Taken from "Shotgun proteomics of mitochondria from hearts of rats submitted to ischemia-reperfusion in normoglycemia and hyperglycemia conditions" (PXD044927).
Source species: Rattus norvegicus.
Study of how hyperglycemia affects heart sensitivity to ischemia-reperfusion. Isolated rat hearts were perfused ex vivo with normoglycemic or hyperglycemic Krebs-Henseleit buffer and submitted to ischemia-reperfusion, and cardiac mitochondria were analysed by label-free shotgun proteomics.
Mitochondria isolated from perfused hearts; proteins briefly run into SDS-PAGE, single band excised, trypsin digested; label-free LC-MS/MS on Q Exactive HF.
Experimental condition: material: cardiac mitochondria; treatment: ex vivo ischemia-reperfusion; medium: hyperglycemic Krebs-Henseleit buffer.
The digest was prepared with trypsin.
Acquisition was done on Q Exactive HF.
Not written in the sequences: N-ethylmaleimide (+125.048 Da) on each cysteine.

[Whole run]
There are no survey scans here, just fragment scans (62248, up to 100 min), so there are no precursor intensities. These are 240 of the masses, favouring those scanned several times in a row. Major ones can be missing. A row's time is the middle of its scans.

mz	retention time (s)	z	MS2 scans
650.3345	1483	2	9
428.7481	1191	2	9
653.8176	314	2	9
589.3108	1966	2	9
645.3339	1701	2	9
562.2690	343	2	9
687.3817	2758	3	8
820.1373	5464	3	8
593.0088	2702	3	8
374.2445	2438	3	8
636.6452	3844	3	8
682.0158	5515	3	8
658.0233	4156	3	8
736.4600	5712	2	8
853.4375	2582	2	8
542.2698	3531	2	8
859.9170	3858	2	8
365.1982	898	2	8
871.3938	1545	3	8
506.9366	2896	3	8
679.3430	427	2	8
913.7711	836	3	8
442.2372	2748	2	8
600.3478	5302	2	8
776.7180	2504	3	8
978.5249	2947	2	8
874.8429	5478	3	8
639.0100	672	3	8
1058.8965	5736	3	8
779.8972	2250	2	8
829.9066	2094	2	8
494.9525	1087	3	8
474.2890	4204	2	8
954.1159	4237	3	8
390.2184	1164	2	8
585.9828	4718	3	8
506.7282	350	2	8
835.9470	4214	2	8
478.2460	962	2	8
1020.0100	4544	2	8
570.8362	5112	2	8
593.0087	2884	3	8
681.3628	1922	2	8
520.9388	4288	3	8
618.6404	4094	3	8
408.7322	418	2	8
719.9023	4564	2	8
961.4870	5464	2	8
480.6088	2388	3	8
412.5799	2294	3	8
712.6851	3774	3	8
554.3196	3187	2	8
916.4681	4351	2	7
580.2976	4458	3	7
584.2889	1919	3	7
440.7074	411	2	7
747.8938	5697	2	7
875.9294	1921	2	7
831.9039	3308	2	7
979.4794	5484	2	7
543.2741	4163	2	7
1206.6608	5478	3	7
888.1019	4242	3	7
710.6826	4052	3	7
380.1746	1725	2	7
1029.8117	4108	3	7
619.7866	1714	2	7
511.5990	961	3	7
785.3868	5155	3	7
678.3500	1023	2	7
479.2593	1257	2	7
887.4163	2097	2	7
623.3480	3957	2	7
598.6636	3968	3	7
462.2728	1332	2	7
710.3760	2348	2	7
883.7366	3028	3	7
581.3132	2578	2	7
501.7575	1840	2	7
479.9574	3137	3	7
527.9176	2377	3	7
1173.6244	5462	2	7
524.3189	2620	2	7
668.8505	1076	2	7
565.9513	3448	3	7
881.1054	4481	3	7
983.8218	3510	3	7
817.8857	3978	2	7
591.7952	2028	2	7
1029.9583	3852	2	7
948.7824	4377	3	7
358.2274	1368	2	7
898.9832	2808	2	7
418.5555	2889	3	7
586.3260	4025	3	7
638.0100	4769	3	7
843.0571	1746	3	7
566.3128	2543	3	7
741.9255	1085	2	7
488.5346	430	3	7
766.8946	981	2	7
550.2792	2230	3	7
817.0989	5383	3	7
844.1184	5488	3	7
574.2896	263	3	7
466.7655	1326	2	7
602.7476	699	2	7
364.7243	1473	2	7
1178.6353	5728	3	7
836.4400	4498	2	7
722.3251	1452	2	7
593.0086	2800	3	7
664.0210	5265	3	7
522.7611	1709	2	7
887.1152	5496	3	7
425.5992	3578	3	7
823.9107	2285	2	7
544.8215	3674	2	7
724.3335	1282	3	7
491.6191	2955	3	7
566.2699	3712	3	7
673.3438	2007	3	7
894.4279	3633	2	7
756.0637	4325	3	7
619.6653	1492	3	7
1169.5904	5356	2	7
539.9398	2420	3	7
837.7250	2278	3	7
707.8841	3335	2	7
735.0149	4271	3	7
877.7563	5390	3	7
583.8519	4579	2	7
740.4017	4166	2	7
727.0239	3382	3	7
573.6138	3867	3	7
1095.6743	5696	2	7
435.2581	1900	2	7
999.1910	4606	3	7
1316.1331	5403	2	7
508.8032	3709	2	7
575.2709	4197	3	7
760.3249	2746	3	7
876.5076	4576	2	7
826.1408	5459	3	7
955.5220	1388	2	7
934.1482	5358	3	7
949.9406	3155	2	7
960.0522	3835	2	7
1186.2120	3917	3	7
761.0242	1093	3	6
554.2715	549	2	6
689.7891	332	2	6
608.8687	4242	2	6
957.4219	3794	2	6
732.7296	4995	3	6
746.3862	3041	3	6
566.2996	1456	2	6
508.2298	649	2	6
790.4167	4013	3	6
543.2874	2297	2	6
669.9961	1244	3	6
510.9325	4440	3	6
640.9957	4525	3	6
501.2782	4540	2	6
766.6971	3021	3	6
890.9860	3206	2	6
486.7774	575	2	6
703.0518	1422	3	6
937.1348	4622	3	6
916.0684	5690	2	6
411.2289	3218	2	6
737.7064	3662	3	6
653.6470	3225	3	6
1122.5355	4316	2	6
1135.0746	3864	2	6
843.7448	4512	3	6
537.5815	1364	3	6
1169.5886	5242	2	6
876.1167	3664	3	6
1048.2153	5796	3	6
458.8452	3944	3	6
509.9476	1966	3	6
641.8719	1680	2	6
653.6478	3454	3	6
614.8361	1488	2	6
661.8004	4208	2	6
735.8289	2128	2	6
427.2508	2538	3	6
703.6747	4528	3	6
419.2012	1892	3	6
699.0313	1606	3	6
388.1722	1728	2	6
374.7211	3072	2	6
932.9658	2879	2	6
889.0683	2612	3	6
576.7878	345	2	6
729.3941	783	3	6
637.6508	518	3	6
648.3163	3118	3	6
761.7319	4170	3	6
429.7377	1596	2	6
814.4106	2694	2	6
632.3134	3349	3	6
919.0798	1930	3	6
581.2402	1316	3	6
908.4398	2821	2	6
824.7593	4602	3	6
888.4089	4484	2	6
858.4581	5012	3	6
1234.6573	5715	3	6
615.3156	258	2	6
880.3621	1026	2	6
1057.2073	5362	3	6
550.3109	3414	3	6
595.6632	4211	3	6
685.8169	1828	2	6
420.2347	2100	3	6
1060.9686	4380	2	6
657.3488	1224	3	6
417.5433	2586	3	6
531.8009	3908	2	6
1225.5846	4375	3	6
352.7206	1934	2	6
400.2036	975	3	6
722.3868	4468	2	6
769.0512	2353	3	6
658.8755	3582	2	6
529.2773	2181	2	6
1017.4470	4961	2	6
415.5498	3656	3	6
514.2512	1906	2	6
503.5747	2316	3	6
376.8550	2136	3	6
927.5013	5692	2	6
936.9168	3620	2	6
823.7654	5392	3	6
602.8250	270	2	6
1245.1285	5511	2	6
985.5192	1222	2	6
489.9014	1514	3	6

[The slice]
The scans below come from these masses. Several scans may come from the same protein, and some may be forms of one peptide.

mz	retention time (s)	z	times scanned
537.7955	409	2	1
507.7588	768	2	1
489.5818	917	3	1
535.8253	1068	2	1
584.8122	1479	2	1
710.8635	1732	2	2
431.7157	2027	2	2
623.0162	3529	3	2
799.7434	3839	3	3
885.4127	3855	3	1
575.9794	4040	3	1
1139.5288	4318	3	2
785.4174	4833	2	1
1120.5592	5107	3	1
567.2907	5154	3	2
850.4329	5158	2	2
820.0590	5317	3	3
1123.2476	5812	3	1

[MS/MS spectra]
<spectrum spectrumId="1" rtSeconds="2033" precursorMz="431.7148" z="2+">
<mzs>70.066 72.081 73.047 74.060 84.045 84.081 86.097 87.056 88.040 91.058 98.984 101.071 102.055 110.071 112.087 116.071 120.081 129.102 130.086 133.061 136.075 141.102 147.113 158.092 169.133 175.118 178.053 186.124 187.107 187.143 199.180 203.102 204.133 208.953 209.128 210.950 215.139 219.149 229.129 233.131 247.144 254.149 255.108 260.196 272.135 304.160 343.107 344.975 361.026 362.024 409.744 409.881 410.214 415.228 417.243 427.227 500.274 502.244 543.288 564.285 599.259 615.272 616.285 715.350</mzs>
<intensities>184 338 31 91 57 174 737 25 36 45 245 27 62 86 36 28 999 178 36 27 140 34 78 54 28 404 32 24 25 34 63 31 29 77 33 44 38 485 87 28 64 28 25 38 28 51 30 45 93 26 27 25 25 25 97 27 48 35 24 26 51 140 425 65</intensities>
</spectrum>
Proposed sequence: no peptide assigned

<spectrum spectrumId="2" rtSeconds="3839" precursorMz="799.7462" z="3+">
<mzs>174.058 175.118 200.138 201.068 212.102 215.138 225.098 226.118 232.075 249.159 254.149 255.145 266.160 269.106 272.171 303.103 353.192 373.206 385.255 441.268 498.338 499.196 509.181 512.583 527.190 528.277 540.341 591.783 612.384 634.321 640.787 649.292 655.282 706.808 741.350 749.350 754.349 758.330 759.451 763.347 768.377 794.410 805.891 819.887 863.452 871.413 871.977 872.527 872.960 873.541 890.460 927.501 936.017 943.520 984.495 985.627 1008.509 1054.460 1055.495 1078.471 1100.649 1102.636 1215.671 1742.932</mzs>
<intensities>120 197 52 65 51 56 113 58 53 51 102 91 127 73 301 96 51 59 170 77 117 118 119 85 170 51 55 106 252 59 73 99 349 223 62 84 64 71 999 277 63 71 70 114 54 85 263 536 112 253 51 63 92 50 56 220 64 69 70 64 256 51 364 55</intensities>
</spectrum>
Proposed sequence: [+42.0106]-MESHKPSTNKDDLIFNIIPR, probability 0.99
Source protein: Transmembrane protein 126A (Tmem126a, Q5HZA9)
Marked peaks: 175.118 y1, 272.171 y2, 385.255 y3, 498.338 y4, 612.384 y5, 759.451 y6, 872.527 y7, 985.627 y8, 1100.649 y9, 1215.671 y10, 1742.932 y15, 871.977 y15 2+, 936.017 y16 2+, 174.058 b1, 303.103 b2, 527.190 b4, 655.282 b5, 1054.460 b9, 591.783 b10 2+, 649.292 b11 2+, 706.808 b12 2+, 763.347 b13 2+, 819.887 b14 2+, 255.145 y2-NH3, 863.452 y15-NH3 2+, 927.501 y16-NH3 2+, 509.181 b4-H2O, 640.787 b11-NH3 2+, 754.349 b13-H2O 2+, 499.196 a4, 225.098 int(SH), 266.160 int(HK), 353.192 int(SHK), 528.277 int(PSTNK)

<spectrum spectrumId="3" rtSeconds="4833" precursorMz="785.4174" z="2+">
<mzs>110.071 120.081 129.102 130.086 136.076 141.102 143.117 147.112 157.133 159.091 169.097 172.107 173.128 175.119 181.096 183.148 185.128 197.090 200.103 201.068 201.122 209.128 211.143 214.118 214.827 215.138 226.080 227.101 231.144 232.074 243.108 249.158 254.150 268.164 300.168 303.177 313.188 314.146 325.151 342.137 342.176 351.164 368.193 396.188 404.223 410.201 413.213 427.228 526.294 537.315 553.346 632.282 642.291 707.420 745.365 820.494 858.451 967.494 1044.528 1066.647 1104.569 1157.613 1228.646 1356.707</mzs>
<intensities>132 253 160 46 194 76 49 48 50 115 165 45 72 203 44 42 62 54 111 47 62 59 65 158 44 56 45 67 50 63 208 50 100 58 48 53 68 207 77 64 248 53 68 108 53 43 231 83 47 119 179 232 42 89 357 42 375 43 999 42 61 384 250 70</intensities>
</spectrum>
Proposed sequence: VNQAIWLLCTGAR, probability 0.99
Source protein: Small ribosomal subunit protein uS7 (Rps5, P24050)
Marked peaks: 175.119 y1, 303.177 y3, 404.223 y4, 632.282 y5, 745.365 y6, 858.451 y7, 1044.528 y8, 1157.613 y9, 1228.646 y10, 1356.707 y11, 214.118 b2, 342.176 b3, 413.213 b4, 526.294 b5, 197.090 b2-NH3, 325.151 b3-NH3, 396.188 b4-NH3, 157.133 int(AI-CO), 172.107 int(QA-CO), 185.128 int(AI), 200.103 int(QA), 243.108 int(NQ), 300.168 int(IW), 313.188 int(QAI), 314.146 int(NQA), 427.228 int(NQAI), 159.091 imm W

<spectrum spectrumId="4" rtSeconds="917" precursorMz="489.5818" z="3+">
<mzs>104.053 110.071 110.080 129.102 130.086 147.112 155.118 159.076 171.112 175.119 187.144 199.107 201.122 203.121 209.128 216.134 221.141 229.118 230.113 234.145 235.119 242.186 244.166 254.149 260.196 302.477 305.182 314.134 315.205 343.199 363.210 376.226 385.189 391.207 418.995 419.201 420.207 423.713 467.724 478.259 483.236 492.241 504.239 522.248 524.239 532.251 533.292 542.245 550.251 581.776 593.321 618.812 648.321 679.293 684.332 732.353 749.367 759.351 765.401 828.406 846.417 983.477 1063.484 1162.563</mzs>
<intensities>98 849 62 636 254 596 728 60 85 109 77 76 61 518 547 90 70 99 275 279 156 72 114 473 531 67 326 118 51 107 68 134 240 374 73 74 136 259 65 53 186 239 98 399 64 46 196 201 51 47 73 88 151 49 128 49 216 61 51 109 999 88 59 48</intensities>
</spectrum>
Proposed sequence: no confident match

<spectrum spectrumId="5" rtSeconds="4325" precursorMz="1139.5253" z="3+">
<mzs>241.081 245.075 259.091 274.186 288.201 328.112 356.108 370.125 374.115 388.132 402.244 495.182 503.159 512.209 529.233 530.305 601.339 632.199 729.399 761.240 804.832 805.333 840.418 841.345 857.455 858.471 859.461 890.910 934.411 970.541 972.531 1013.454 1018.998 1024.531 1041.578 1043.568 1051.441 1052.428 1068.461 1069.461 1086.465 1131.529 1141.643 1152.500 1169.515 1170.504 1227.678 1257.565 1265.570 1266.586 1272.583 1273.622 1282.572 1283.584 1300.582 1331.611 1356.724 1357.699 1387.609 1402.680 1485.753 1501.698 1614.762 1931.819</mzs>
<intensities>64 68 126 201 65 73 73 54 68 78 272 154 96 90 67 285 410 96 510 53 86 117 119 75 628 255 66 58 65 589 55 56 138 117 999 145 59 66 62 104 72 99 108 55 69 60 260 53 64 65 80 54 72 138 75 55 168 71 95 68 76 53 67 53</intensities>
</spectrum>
Proposed sequence: GNNSGVGSNADLTIEEDEEEESVALQQAQQVR, probability 0.90
Source protein: Caveolae-associated protein 2 (Cavin2, Q66H98)
Marked peaks: 274.186 y2, 402.244 y3, 530.305 y4, 601.339 y5, 729.399 y6, 857.455 y7, 970.541 y8, 1041.578 y9, 1227.678 y11, 1356.724 y12, 1485.753 y13, 529.233 b6, 1931.819 b19, 512.209 b6-NH3, 841.345 b10-NH3, 1068.461 b12-H2O, 1069.461 b12-NH3, 1169.515 b13-H2O, 1170.504 b13-NH3, 1283.584 b14-NH3, 241.081 int(EE-H2O), 245.075 int(ED), 259.091 int(EE), 370.125 int(EEE-H2O), 388.132 int(EEE), 503.159 int(EEDE)

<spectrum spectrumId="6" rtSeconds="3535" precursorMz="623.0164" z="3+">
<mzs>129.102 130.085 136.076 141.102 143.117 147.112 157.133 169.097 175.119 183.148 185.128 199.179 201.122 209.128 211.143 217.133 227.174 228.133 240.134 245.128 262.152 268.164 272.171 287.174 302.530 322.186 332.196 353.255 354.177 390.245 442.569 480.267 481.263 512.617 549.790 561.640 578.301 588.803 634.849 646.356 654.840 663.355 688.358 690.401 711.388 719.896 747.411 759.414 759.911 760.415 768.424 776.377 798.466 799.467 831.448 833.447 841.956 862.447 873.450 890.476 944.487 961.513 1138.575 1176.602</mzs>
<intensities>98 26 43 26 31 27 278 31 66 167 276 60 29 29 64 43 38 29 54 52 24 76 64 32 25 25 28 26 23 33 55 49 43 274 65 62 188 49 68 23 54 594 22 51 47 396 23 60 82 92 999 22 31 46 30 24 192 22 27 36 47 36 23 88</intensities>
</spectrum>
Proposed sequence: ALFPLGLGHAAEYVRPR, probability 0.99
Source protein: Ubiquinone biosynthesis monooxygenase COQ6, mitochondrial (Coq6, Q68FU7)
Marked peaks: 175.119 y1, 272.171 y2, 690.401 y5, 890.476 y7, 961.513 y8, 481.263 y8 2+, 549.790 y9 2+, 578.301 y10 2+, 634.849 y11 2+, 663.355 y12 2+, 719.896 y13 2+, 768.424 y14 2+, 512.617 y14 3+, 841.956 y15 2+, 561.640 y15 3+, 185.128 b2, 332.196 b3, 873.450 y7-NH3, 944.487 y8-NH3, 1138.575 y10-NH3, 654.840 y12-NH3 2+, 759.414 y14-H2O 2+, 759.911 y14-NH3 2+, 833.447 y15-NH3 2+, 711.388 b14-H2O 2+, 157.133 a2, 183.148 int(PL-CO), 211.143 int(PL), 217.133 int(FP-CO), 228.133 int(GLG), 245.128 int(FP), 268.164 int(PLG), 136.076 imm Y, 760.415 y14-NH3 2+ isotope

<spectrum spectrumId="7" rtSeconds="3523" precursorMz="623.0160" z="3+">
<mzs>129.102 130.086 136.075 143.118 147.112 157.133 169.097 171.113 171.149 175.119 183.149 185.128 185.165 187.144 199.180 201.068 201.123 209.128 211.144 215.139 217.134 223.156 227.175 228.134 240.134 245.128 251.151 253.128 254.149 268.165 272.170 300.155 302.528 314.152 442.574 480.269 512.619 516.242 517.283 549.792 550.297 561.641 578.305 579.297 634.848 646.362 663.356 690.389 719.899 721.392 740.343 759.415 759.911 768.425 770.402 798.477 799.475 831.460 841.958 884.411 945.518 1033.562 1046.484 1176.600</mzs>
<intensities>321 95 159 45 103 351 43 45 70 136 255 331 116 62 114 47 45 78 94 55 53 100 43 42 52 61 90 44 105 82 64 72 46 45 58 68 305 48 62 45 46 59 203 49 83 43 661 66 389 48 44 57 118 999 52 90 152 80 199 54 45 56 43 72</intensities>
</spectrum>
The same precursor as scan 6 and at about the same time. Recurring here: scan 6's y10 2+, y11 2+, y12 2+, y13 2+, y14 2+, y14 3+, y15 2+ and y15 3+.
Proposed sequence: ALFPLGLGHAAEYVRPR, probability 0.99
Source protein: Ubiquinone biosynthesis monooxygenase COQ6, mitochondrial (Coq6, Q68FU7)
Marked peaks: 175.119 y1, 272.170 y2, 549.792 y9 2+, 578.305 y10 2+, 634.848 y11 2+, 663.356 y12 2+, 719.899 y13 2+, 768.425 y14 2+, 512.619 y14 3+, 841.958 y15 2+, 561.641 y15 3+, 185.128 b2, 759.415 y14-H2O 2+, 759.911 y14-NH3 2+, 157.133 a2, 143.118 int(LG-CO), 171.113 int(LG), 183.149 int(PL-CO), 211.144 int(PL), 217.134 int(FP-CO), 228.134 int(GLG), 245.128 int(FP), 268.165 int(PLG), 136.075 imm Y, 550.297 y9 2+ isotope

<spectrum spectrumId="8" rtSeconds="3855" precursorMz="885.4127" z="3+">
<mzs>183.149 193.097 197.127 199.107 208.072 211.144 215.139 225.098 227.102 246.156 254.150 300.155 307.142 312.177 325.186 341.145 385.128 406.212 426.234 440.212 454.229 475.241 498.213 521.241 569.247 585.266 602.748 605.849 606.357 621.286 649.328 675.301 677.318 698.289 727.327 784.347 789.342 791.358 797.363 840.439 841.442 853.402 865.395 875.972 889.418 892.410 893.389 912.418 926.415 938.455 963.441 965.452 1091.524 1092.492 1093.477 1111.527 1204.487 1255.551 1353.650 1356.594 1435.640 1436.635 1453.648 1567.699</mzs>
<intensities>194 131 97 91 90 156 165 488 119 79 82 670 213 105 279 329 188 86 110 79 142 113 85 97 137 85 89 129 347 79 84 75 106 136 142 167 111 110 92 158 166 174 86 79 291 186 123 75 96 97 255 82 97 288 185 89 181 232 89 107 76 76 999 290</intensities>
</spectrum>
Proposed sequence: AVEIGYEDPINPTYEATNAMYHR, probability 0.99
Source protein: Proline dehydrogenase (Prodh, F1MAR6)
Marked peaks: 312.177 y2, 475.241 y3, 677.318 y5, 791.358 y6, 892.410 y7, 963.441 y8, 1092.492 y9, 1255.551 y10, 1356.594 y11, 1453.648 y12, 727.327 y12 2+, 1567.699 y13, 784.347 y13 2+, 889.418 y15 2+, 300.155 b3, 1435.640 y12-H2O, 1436.635 y12-NH3, 325.186 int(PIN), 426.234 int(INPT), 440.212 int(DPIN)

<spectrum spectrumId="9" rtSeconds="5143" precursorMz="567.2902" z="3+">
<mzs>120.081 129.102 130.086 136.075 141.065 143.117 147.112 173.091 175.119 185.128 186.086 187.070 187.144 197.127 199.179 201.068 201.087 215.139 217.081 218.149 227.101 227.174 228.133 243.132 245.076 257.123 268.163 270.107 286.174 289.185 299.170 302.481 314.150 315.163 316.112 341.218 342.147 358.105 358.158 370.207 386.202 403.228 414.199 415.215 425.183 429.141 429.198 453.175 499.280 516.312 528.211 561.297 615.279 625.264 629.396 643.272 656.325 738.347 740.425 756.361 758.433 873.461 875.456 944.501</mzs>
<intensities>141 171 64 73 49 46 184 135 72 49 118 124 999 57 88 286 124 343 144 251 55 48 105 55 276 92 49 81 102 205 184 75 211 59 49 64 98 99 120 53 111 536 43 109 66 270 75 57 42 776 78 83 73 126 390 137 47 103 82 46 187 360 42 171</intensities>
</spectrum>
Proposed sequence: TIAECLADELINAAK, probability 0.99
Source protein: a variant or close relative of Small ribosomal subunit protein uS7 (Rps5, P24050)
Marked peaks: 147.112 y1, 218.149 y2, 289.185 y3, 403.228 y4, 516.312 y5, 629.396 y6, 758.433 y7, 873.461 y8, 944.501 y9, 215.139 b2, 286.174 b3, 415.215 b4, 643.272 b5, 756.361 b6, 129.102 y1-H2O, 130.086 y1-NH3, 386.202 y4-NH3, 499.280 y5-NH3, 740.425 y7-H2O, 197.127 b2-H2O, 268.163 b3-H2O, 625.264 b5-H2O, 738.347 b6-H2O, 187.144 a2, 615.279 a5, 173.091 int(AE-CO), 185.128 int(IA), 186.086 int(NA), 187.070 int(AD), 199.179 int(LI-CO), 201.087 int(AE), 217.081 int(DE-CO), 227.174 int(LI), 228.133 int(IN), 243.132 int(EL), 245.076 int(DE), 257.123 int(NAA), 299.170 int(INA), 314.150 int(CL-CO), 316.112 int(ADE), 341.218 int(LIN), 342.147 int(CL), 358.105 int(EC), 358.158 int(DEL), 370.207 int(INAA), 429.141 int(AEC), 429.198 int(LADE), 528.211 int(CLAD)

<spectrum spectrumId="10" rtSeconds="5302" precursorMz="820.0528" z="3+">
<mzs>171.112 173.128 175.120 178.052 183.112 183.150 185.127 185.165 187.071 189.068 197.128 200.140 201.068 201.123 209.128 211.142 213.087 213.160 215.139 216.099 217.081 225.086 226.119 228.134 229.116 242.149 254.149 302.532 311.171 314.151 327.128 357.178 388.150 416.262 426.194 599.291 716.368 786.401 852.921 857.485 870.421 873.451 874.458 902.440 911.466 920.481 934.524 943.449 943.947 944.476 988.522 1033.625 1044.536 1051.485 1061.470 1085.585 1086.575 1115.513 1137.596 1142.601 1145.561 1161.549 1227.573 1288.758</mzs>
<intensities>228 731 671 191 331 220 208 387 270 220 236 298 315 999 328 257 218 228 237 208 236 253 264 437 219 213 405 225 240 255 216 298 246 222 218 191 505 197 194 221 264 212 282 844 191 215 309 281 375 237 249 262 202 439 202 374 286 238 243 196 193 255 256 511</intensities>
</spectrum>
Proposed sequence: none found

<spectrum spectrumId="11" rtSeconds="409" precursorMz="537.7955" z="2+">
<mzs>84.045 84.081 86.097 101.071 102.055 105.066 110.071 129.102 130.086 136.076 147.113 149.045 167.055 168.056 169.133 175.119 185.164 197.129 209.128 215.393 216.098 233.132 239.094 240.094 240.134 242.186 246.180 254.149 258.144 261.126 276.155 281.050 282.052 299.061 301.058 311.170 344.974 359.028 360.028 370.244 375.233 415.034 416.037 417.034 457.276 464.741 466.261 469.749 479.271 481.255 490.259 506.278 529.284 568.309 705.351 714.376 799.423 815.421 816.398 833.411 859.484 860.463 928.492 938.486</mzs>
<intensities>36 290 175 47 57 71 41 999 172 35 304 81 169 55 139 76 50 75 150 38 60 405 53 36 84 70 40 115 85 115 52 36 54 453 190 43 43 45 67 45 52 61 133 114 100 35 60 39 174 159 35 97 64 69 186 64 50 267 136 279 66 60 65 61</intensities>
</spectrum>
Proposed sequence: IKQSQDLSR, probability 0.90
Source protein: Mitochondrial fission regulator 1-like (Mtfr1l, Q5XII9)
Marked peaks: 175.119 y1, 375.233 y3, 490.259 y4, 705.351 y6, 833.411 y7, 481.255 y8 2+, 242.186 b2, 370.244 b3, 457.276 b4, 568.309 b5-NH3, 529.284 precursor-NH3 2+, 84.045 imm Q-NH3, 84.081 imm K-NH3, 86.097 imm L/I, 101.071 imm Q

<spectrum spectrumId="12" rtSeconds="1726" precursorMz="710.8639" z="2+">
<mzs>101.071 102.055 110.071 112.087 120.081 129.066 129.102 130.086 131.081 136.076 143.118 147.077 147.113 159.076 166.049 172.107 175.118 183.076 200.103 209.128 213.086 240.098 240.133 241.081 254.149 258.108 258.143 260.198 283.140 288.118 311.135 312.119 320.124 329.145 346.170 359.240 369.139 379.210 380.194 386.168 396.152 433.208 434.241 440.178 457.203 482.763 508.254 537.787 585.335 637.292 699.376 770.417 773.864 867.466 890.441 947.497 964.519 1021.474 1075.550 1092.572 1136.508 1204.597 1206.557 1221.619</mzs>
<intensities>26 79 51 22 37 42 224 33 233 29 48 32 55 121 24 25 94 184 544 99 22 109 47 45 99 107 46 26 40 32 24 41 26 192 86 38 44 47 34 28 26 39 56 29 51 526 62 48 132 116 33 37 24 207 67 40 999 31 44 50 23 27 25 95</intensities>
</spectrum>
Proposed sequence: AQEQPPANPEALR, probability 0.99
Source protein: Proline dehydrogenase (Prodh, F1MAR6)
Marked peaks: 175.118 y1, 359.240 y3, 585.335 y5, 699.376 y6, 770.417 y7, 867.466 y8, 434.241 y8 2+, 964.519 y9, 482.763 y9 2+, 1092.572 y10, 1221.619 y11, 200.103 b2, 329.145 b3, 457.203 b4, 947.497 y9-NH3, 1075.550 y10-NH3, 537.787 y10-H2O 2+, 1204.597 y11-NH3, 183.076 b2-NH3, 311.135 b3-H2O, 312.119 b3-NH3, 440.178 b4-NH3, 172.107 a2, 240.098 int(QE-H2O), 258.108 int(QE), 283.140 int(PAN), 380.194 int(PPAN), 386.168 int(QEQ), 101.071 imm Q, 102.055 imm E, 112.087 imm R-NH3

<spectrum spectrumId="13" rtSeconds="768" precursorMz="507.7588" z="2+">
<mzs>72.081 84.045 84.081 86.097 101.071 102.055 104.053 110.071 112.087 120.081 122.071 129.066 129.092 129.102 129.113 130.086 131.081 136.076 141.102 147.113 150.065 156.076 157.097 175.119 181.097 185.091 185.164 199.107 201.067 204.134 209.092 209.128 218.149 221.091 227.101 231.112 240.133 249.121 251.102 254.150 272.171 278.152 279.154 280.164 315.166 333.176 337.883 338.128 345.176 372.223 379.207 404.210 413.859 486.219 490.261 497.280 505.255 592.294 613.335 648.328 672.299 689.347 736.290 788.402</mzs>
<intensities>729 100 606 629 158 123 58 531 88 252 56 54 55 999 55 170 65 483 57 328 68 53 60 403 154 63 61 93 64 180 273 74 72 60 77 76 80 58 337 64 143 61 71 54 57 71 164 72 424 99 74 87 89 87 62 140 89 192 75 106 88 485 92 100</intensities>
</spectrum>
Proposed sequence: EPVPSTAEGK, probability 0.99
Source protein: Caveolae-associated protein 2 (Cavin2, Q66H98)
Marked peaks: 147.113 y1, 204.134 y2, 333.176 y3, 404.210 y4, 505.255 y5, 592.294 y6, 689.347 y7, 345.176 y7 2+, 788.402 y8, 227.101 b2, 129.102 y1-H2O, 130.086 y1-NH3, 315.166 y3-H2O, 209.092 b2-H2O, 102.055 a1, 199.107 a2, 486.219 int(PSTAE), 72.081 imm V, 84.045 imm E-H2O, 84.081 imm K-NH3

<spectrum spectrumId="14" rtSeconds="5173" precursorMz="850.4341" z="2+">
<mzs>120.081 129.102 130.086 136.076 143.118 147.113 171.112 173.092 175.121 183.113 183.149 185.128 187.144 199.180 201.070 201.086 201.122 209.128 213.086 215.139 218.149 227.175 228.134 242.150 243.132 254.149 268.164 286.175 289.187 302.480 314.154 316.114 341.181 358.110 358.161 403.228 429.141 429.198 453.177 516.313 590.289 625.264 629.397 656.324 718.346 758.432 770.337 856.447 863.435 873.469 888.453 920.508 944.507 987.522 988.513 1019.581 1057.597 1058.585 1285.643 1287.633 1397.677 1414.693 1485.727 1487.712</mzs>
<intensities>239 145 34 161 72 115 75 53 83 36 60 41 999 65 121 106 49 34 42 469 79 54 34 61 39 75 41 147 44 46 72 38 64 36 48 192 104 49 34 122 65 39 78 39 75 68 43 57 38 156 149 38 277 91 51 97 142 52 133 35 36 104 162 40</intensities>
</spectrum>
The same neutral mass as scan 9, in a different charge state. Recurring here: scan 9's y2, y3, y4, y5, y6, y7, y8 and y9.
Proposed sequence: TIAECLADELINAAK, probability 0.99
Source protein: a variant or close relative of Small ribosomal subunit protein uS7 (Rps5, P24050)
Marked peaks: 147.113 y1, 218.149 y2, 289.187 y3, 403.228 y4, 516.313 y5, 629.397 y6, 758.432 y7, 873.469 y8, 944.507 y9, 1057.597 y10, 1285.643 y11, 1414.693 y12, 1485.727 y13, 215.139 b2, 286.175 b3, 129.102 y1-H2O, 130.086 y1-NH3, 201.122 y2-NH3, 856.447 y8-NH3, 1397.677 y12-NH3, 268.164 b3-H2O, 625.264 b5-H2O, 187.144 a2, 173.092 int(AE-CO), 185.128 int(IA), 199.180 int(LI-CO), 201.086 int(AE), 227.175 int(LI), 228.134 int(IN), 243.132 int(EL), 316.114 int(ADE), 358.161 int(DEL), 429.141 int(AEC), 429.198 int(LADE)

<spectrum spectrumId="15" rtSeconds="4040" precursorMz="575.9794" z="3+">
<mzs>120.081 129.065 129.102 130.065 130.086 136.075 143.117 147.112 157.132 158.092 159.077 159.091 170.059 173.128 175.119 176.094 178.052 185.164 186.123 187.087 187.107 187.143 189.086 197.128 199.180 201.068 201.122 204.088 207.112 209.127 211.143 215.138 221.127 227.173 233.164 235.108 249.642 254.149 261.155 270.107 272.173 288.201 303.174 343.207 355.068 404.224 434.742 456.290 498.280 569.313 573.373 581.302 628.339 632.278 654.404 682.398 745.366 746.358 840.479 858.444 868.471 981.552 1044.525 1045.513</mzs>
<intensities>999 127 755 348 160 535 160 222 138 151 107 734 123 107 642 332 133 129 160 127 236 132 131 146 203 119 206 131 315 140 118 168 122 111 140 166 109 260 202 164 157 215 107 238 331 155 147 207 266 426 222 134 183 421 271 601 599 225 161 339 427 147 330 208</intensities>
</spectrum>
Relative to scan 3, the neutral mass is about 156.10 Da heavier. Shared peaks include that scan's y1, y3, y4, y5, y6, y7 and y8. Shifted by that mass: scan 3's b3 to 498.280 (b4 here), b4 to 569.313 (b5 here), b5 to 682.398 (b6 here).
Proposed sequence: RVNQAIWLLCTGAR, probability 0.99
Source protein: Small ribosomal subunit protein uS7 (Rps5, P24050)
Marked peaks: 175.119 y1, 303.174 y3, 404.224 y4, 632.278 y5, 745.366 y6, 858.444 y7, 1044.525 y8, 498.280 b4, 249.642 b4 2+, 569.313 b5, 682.398 b6, 868.471 b7, 434.742 b7 2+, 981.552 b8, 158.092 y1-NH3, 120.081 b2-NH3 2+, 654.404 a6, 840.479 a7, 129.065 int(GA), 159.077 int(TG), 199.180 int(LL-CO), 227.173 int(LL), 159.091 imm W

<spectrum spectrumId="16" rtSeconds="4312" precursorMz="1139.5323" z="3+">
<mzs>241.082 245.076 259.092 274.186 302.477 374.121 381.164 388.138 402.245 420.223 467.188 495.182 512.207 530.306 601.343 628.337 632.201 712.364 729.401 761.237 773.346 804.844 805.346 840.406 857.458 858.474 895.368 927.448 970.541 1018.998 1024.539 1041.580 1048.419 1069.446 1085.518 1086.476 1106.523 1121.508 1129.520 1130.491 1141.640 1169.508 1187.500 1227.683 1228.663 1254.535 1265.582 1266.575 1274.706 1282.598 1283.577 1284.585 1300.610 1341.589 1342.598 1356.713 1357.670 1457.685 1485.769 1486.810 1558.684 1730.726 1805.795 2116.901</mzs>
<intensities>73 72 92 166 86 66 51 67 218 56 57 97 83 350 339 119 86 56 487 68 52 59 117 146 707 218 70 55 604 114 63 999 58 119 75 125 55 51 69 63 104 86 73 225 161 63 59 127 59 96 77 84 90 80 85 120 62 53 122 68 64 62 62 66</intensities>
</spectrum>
The same precursor as scan 5 and at about the same time. The peaks in common include that scan's y5, y6, y7, y8, y9, y11, y12 and y13.
Proposed sequence: GNNSGVGSNADLTIEEDEEEESVALQQAQQVR, probability 0.90
Source protein: Caveolae-associated protein 2 (Cavin2, Q66H98)
Marked peaks: 274.186 y2, 402.245 y3, 530.306 y4, 601.343 y5, 729.401 y6, 857.458 y7, 970.541 y8, 1041.580 y9, 1227.683 y11, 1356.713 y12, 1485.769 y13, 1086.476 b12, 1300.610 b14, 1558.684 b16, 712.364 y6-NH3, 1024.539 y9-NH3, 1106.523 y19-H2O 2+, 512.207 b6-NH3, 1069.446 b12-NH3, 1169.508 b13-H2O, 1282.598 b14-H2O, 1283.577 b14-NH3, 241.082 int(EE-H2O), 245.076 int(ED), 259.092 int(EE), 374.121 int(EED), 1284.585 b14-NH3 isotope

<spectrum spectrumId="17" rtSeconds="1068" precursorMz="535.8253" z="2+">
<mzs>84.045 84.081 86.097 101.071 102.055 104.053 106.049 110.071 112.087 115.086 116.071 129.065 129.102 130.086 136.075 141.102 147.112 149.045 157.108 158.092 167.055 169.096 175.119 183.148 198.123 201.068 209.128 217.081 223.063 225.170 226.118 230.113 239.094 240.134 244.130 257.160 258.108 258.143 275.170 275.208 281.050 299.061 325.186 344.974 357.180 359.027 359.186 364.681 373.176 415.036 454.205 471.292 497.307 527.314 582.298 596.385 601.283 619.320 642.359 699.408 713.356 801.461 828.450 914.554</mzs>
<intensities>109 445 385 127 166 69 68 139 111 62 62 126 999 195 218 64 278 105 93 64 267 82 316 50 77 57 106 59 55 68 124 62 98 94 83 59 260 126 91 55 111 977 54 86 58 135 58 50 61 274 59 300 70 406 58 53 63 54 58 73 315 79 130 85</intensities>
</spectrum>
Proposed sequence: RILNVTQAR, probability 0.90
Source protein: Transmembrane protein 126A (Tmem126a, Q5HZA9)
Marked peaks: 175.119 y1, 801.461 y7, 914.554 y8, 596.385 b5, 157.108 y1-H2O, 158.092 y1-NH3, 527.314 precursor-NH3 2+, 84.045 imm Q-NH3, 86.097 imm L/I, 101.071 imm Q, 112.087 imm R-NH3

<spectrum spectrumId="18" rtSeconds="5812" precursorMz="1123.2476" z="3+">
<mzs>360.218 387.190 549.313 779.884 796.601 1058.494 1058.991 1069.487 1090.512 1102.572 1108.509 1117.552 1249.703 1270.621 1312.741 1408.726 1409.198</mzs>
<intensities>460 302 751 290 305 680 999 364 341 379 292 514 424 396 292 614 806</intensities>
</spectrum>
Proposed sequence: no confident match

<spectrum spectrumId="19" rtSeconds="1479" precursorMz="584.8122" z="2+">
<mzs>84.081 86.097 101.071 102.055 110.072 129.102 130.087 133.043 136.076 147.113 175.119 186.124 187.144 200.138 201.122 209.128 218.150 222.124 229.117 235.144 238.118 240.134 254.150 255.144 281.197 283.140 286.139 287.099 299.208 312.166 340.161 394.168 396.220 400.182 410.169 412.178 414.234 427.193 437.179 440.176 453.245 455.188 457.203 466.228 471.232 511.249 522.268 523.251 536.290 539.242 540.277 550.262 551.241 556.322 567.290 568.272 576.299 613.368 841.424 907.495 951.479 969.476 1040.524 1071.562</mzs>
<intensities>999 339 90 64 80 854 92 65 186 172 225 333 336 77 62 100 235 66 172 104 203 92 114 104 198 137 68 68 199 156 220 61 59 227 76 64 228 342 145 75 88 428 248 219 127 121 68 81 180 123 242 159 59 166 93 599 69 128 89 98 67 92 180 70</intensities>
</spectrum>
Proposed sequence: KAQCPIVER, probability 0.90
Source protein: Small ribosomal subunit protein uS7 (Rps5, P24050)
Marked peaks: 175.119 y1, 613.368 y5, 841.424 y6, 969.476 y7, 1040.524 y8, 200.138 b2, 951.479 y7-H2O, 576.299 precursor-NH3 2+, 84.081 imm K-NH3, 86.097 imm L/I, 101.071 imm Q, 102.055 imm E

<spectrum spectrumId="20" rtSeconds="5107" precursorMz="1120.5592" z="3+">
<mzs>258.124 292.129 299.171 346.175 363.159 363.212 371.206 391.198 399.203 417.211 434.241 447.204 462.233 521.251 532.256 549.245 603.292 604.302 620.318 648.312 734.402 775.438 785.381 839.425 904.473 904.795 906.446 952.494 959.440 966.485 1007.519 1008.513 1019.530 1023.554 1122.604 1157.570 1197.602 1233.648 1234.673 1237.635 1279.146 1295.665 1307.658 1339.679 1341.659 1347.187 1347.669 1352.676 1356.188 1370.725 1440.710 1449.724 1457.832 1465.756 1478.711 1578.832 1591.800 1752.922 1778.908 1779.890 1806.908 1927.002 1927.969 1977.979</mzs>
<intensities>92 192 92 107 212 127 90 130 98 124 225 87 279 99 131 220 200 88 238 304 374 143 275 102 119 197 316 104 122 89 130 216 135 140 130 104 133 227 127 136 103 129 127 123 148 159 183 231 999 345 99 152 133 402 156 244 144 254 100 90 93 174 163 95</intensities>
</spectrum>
Proposed sequence: AVGYAWPGPFSLADSSPWVHITLGDGSTLQTK via the M+1 peak, probability 0.90
Source protein: Ubiquinone biosynthesis monooxygenase COQ6, mitochondrial (Coq6, Q68FU7)
Marked peaks: 734.402 y7, 906.446 y9, 1019.530 y10, 1233.648 y12, 1370.725 y13, 1752.922 y16, 1927.002 y18, 1279.146 y24 2+, 1307.658 y25 2+, 1356.188 y26 2+, 391.198 b4, 462.233 b5, 648.312 b6, 1341.659 b26 2+, 1347.187 y26-H2O 2+, 1347.669 y26-NH3 2+, 1440.710 y27-NH3 2+, 434.241 a5, 620.318 a6, 292.129 int(GYA), 399.203 int(PGPF)

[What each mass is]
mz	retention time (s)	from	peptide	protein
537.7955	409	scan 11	IKQSQDLSR	Mtfr1l
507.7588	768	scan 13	EPVPSTAEGK	Cavin2
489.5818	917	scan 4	no label	-
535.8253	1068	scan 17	RILNVTQAR	Tmem126a
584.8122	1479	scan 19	KAQCPIVER	Rps5
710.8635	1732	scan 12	AQEQPPANPEALR	Prodh
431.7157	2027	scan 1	no label	-
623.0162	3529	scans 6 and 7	ALFPLGLGHAAEYVRPR	Coq6
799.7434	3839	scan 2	[+42.0106]-MESHKPSTNKDDLIFNIIPR	Tmem126a
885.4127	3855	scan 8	AVEIGYEDPINPTYEATNAMYHR	Prodh
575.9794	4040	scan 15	RVNQAIWLLCTGAR	Rps5
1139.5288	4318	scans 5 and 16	GNNSGVGSNADLTIEEDEEEESVALQQAQQVR	Cavin2
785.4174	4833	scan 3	VNQAIWLLCTGAR	Rps5
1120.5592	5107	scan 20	AVGYAWPGPFSLADSSPWVHITLGDGSTLQTK via the M+1 peak	Coq6
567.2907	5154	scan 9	TIAECLADELINAAK	a variant or close relative of Rps5
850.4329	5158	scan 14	TIAECLADELINAAK	a variant or close relative of Rps5
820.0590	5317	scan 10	no label	-
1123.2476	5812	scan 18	no label	-

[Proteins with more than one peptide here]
- Scans 2 and 17: 2 peptides of Transmembrane protein 126A (Tmem126a, Q5HZA9). These scans cover residues 1-20 and 57-65 of its 196 residues.
- Scans 3, 9, 14, 15 and 19: 4 peptides of Small ribosomal subunit protein uS7 (Rps5, P24050) or of its close relatives.
- Scans 5, 13 and 16: 2 peptides of Caveolae-associated protein 2 (Cavin2, Q66H98). These scans cover residues 174-183 and 355-386 of its 417 residues.
- Scans 6, 7 and 20: 2 peptides of Ubiquinone biosynthesis monooxygenase COQ6, mitochondrial (Coq6, Q68FU7). These scans cover residues 179-210 and 352-368 of its 476 residues.
- Scans 8 and 12: 2 peptides of Proline dehydrogenase (Prodh, F1MAR6). These scans cover residues 52-64 and 480-502 of its 626 residues.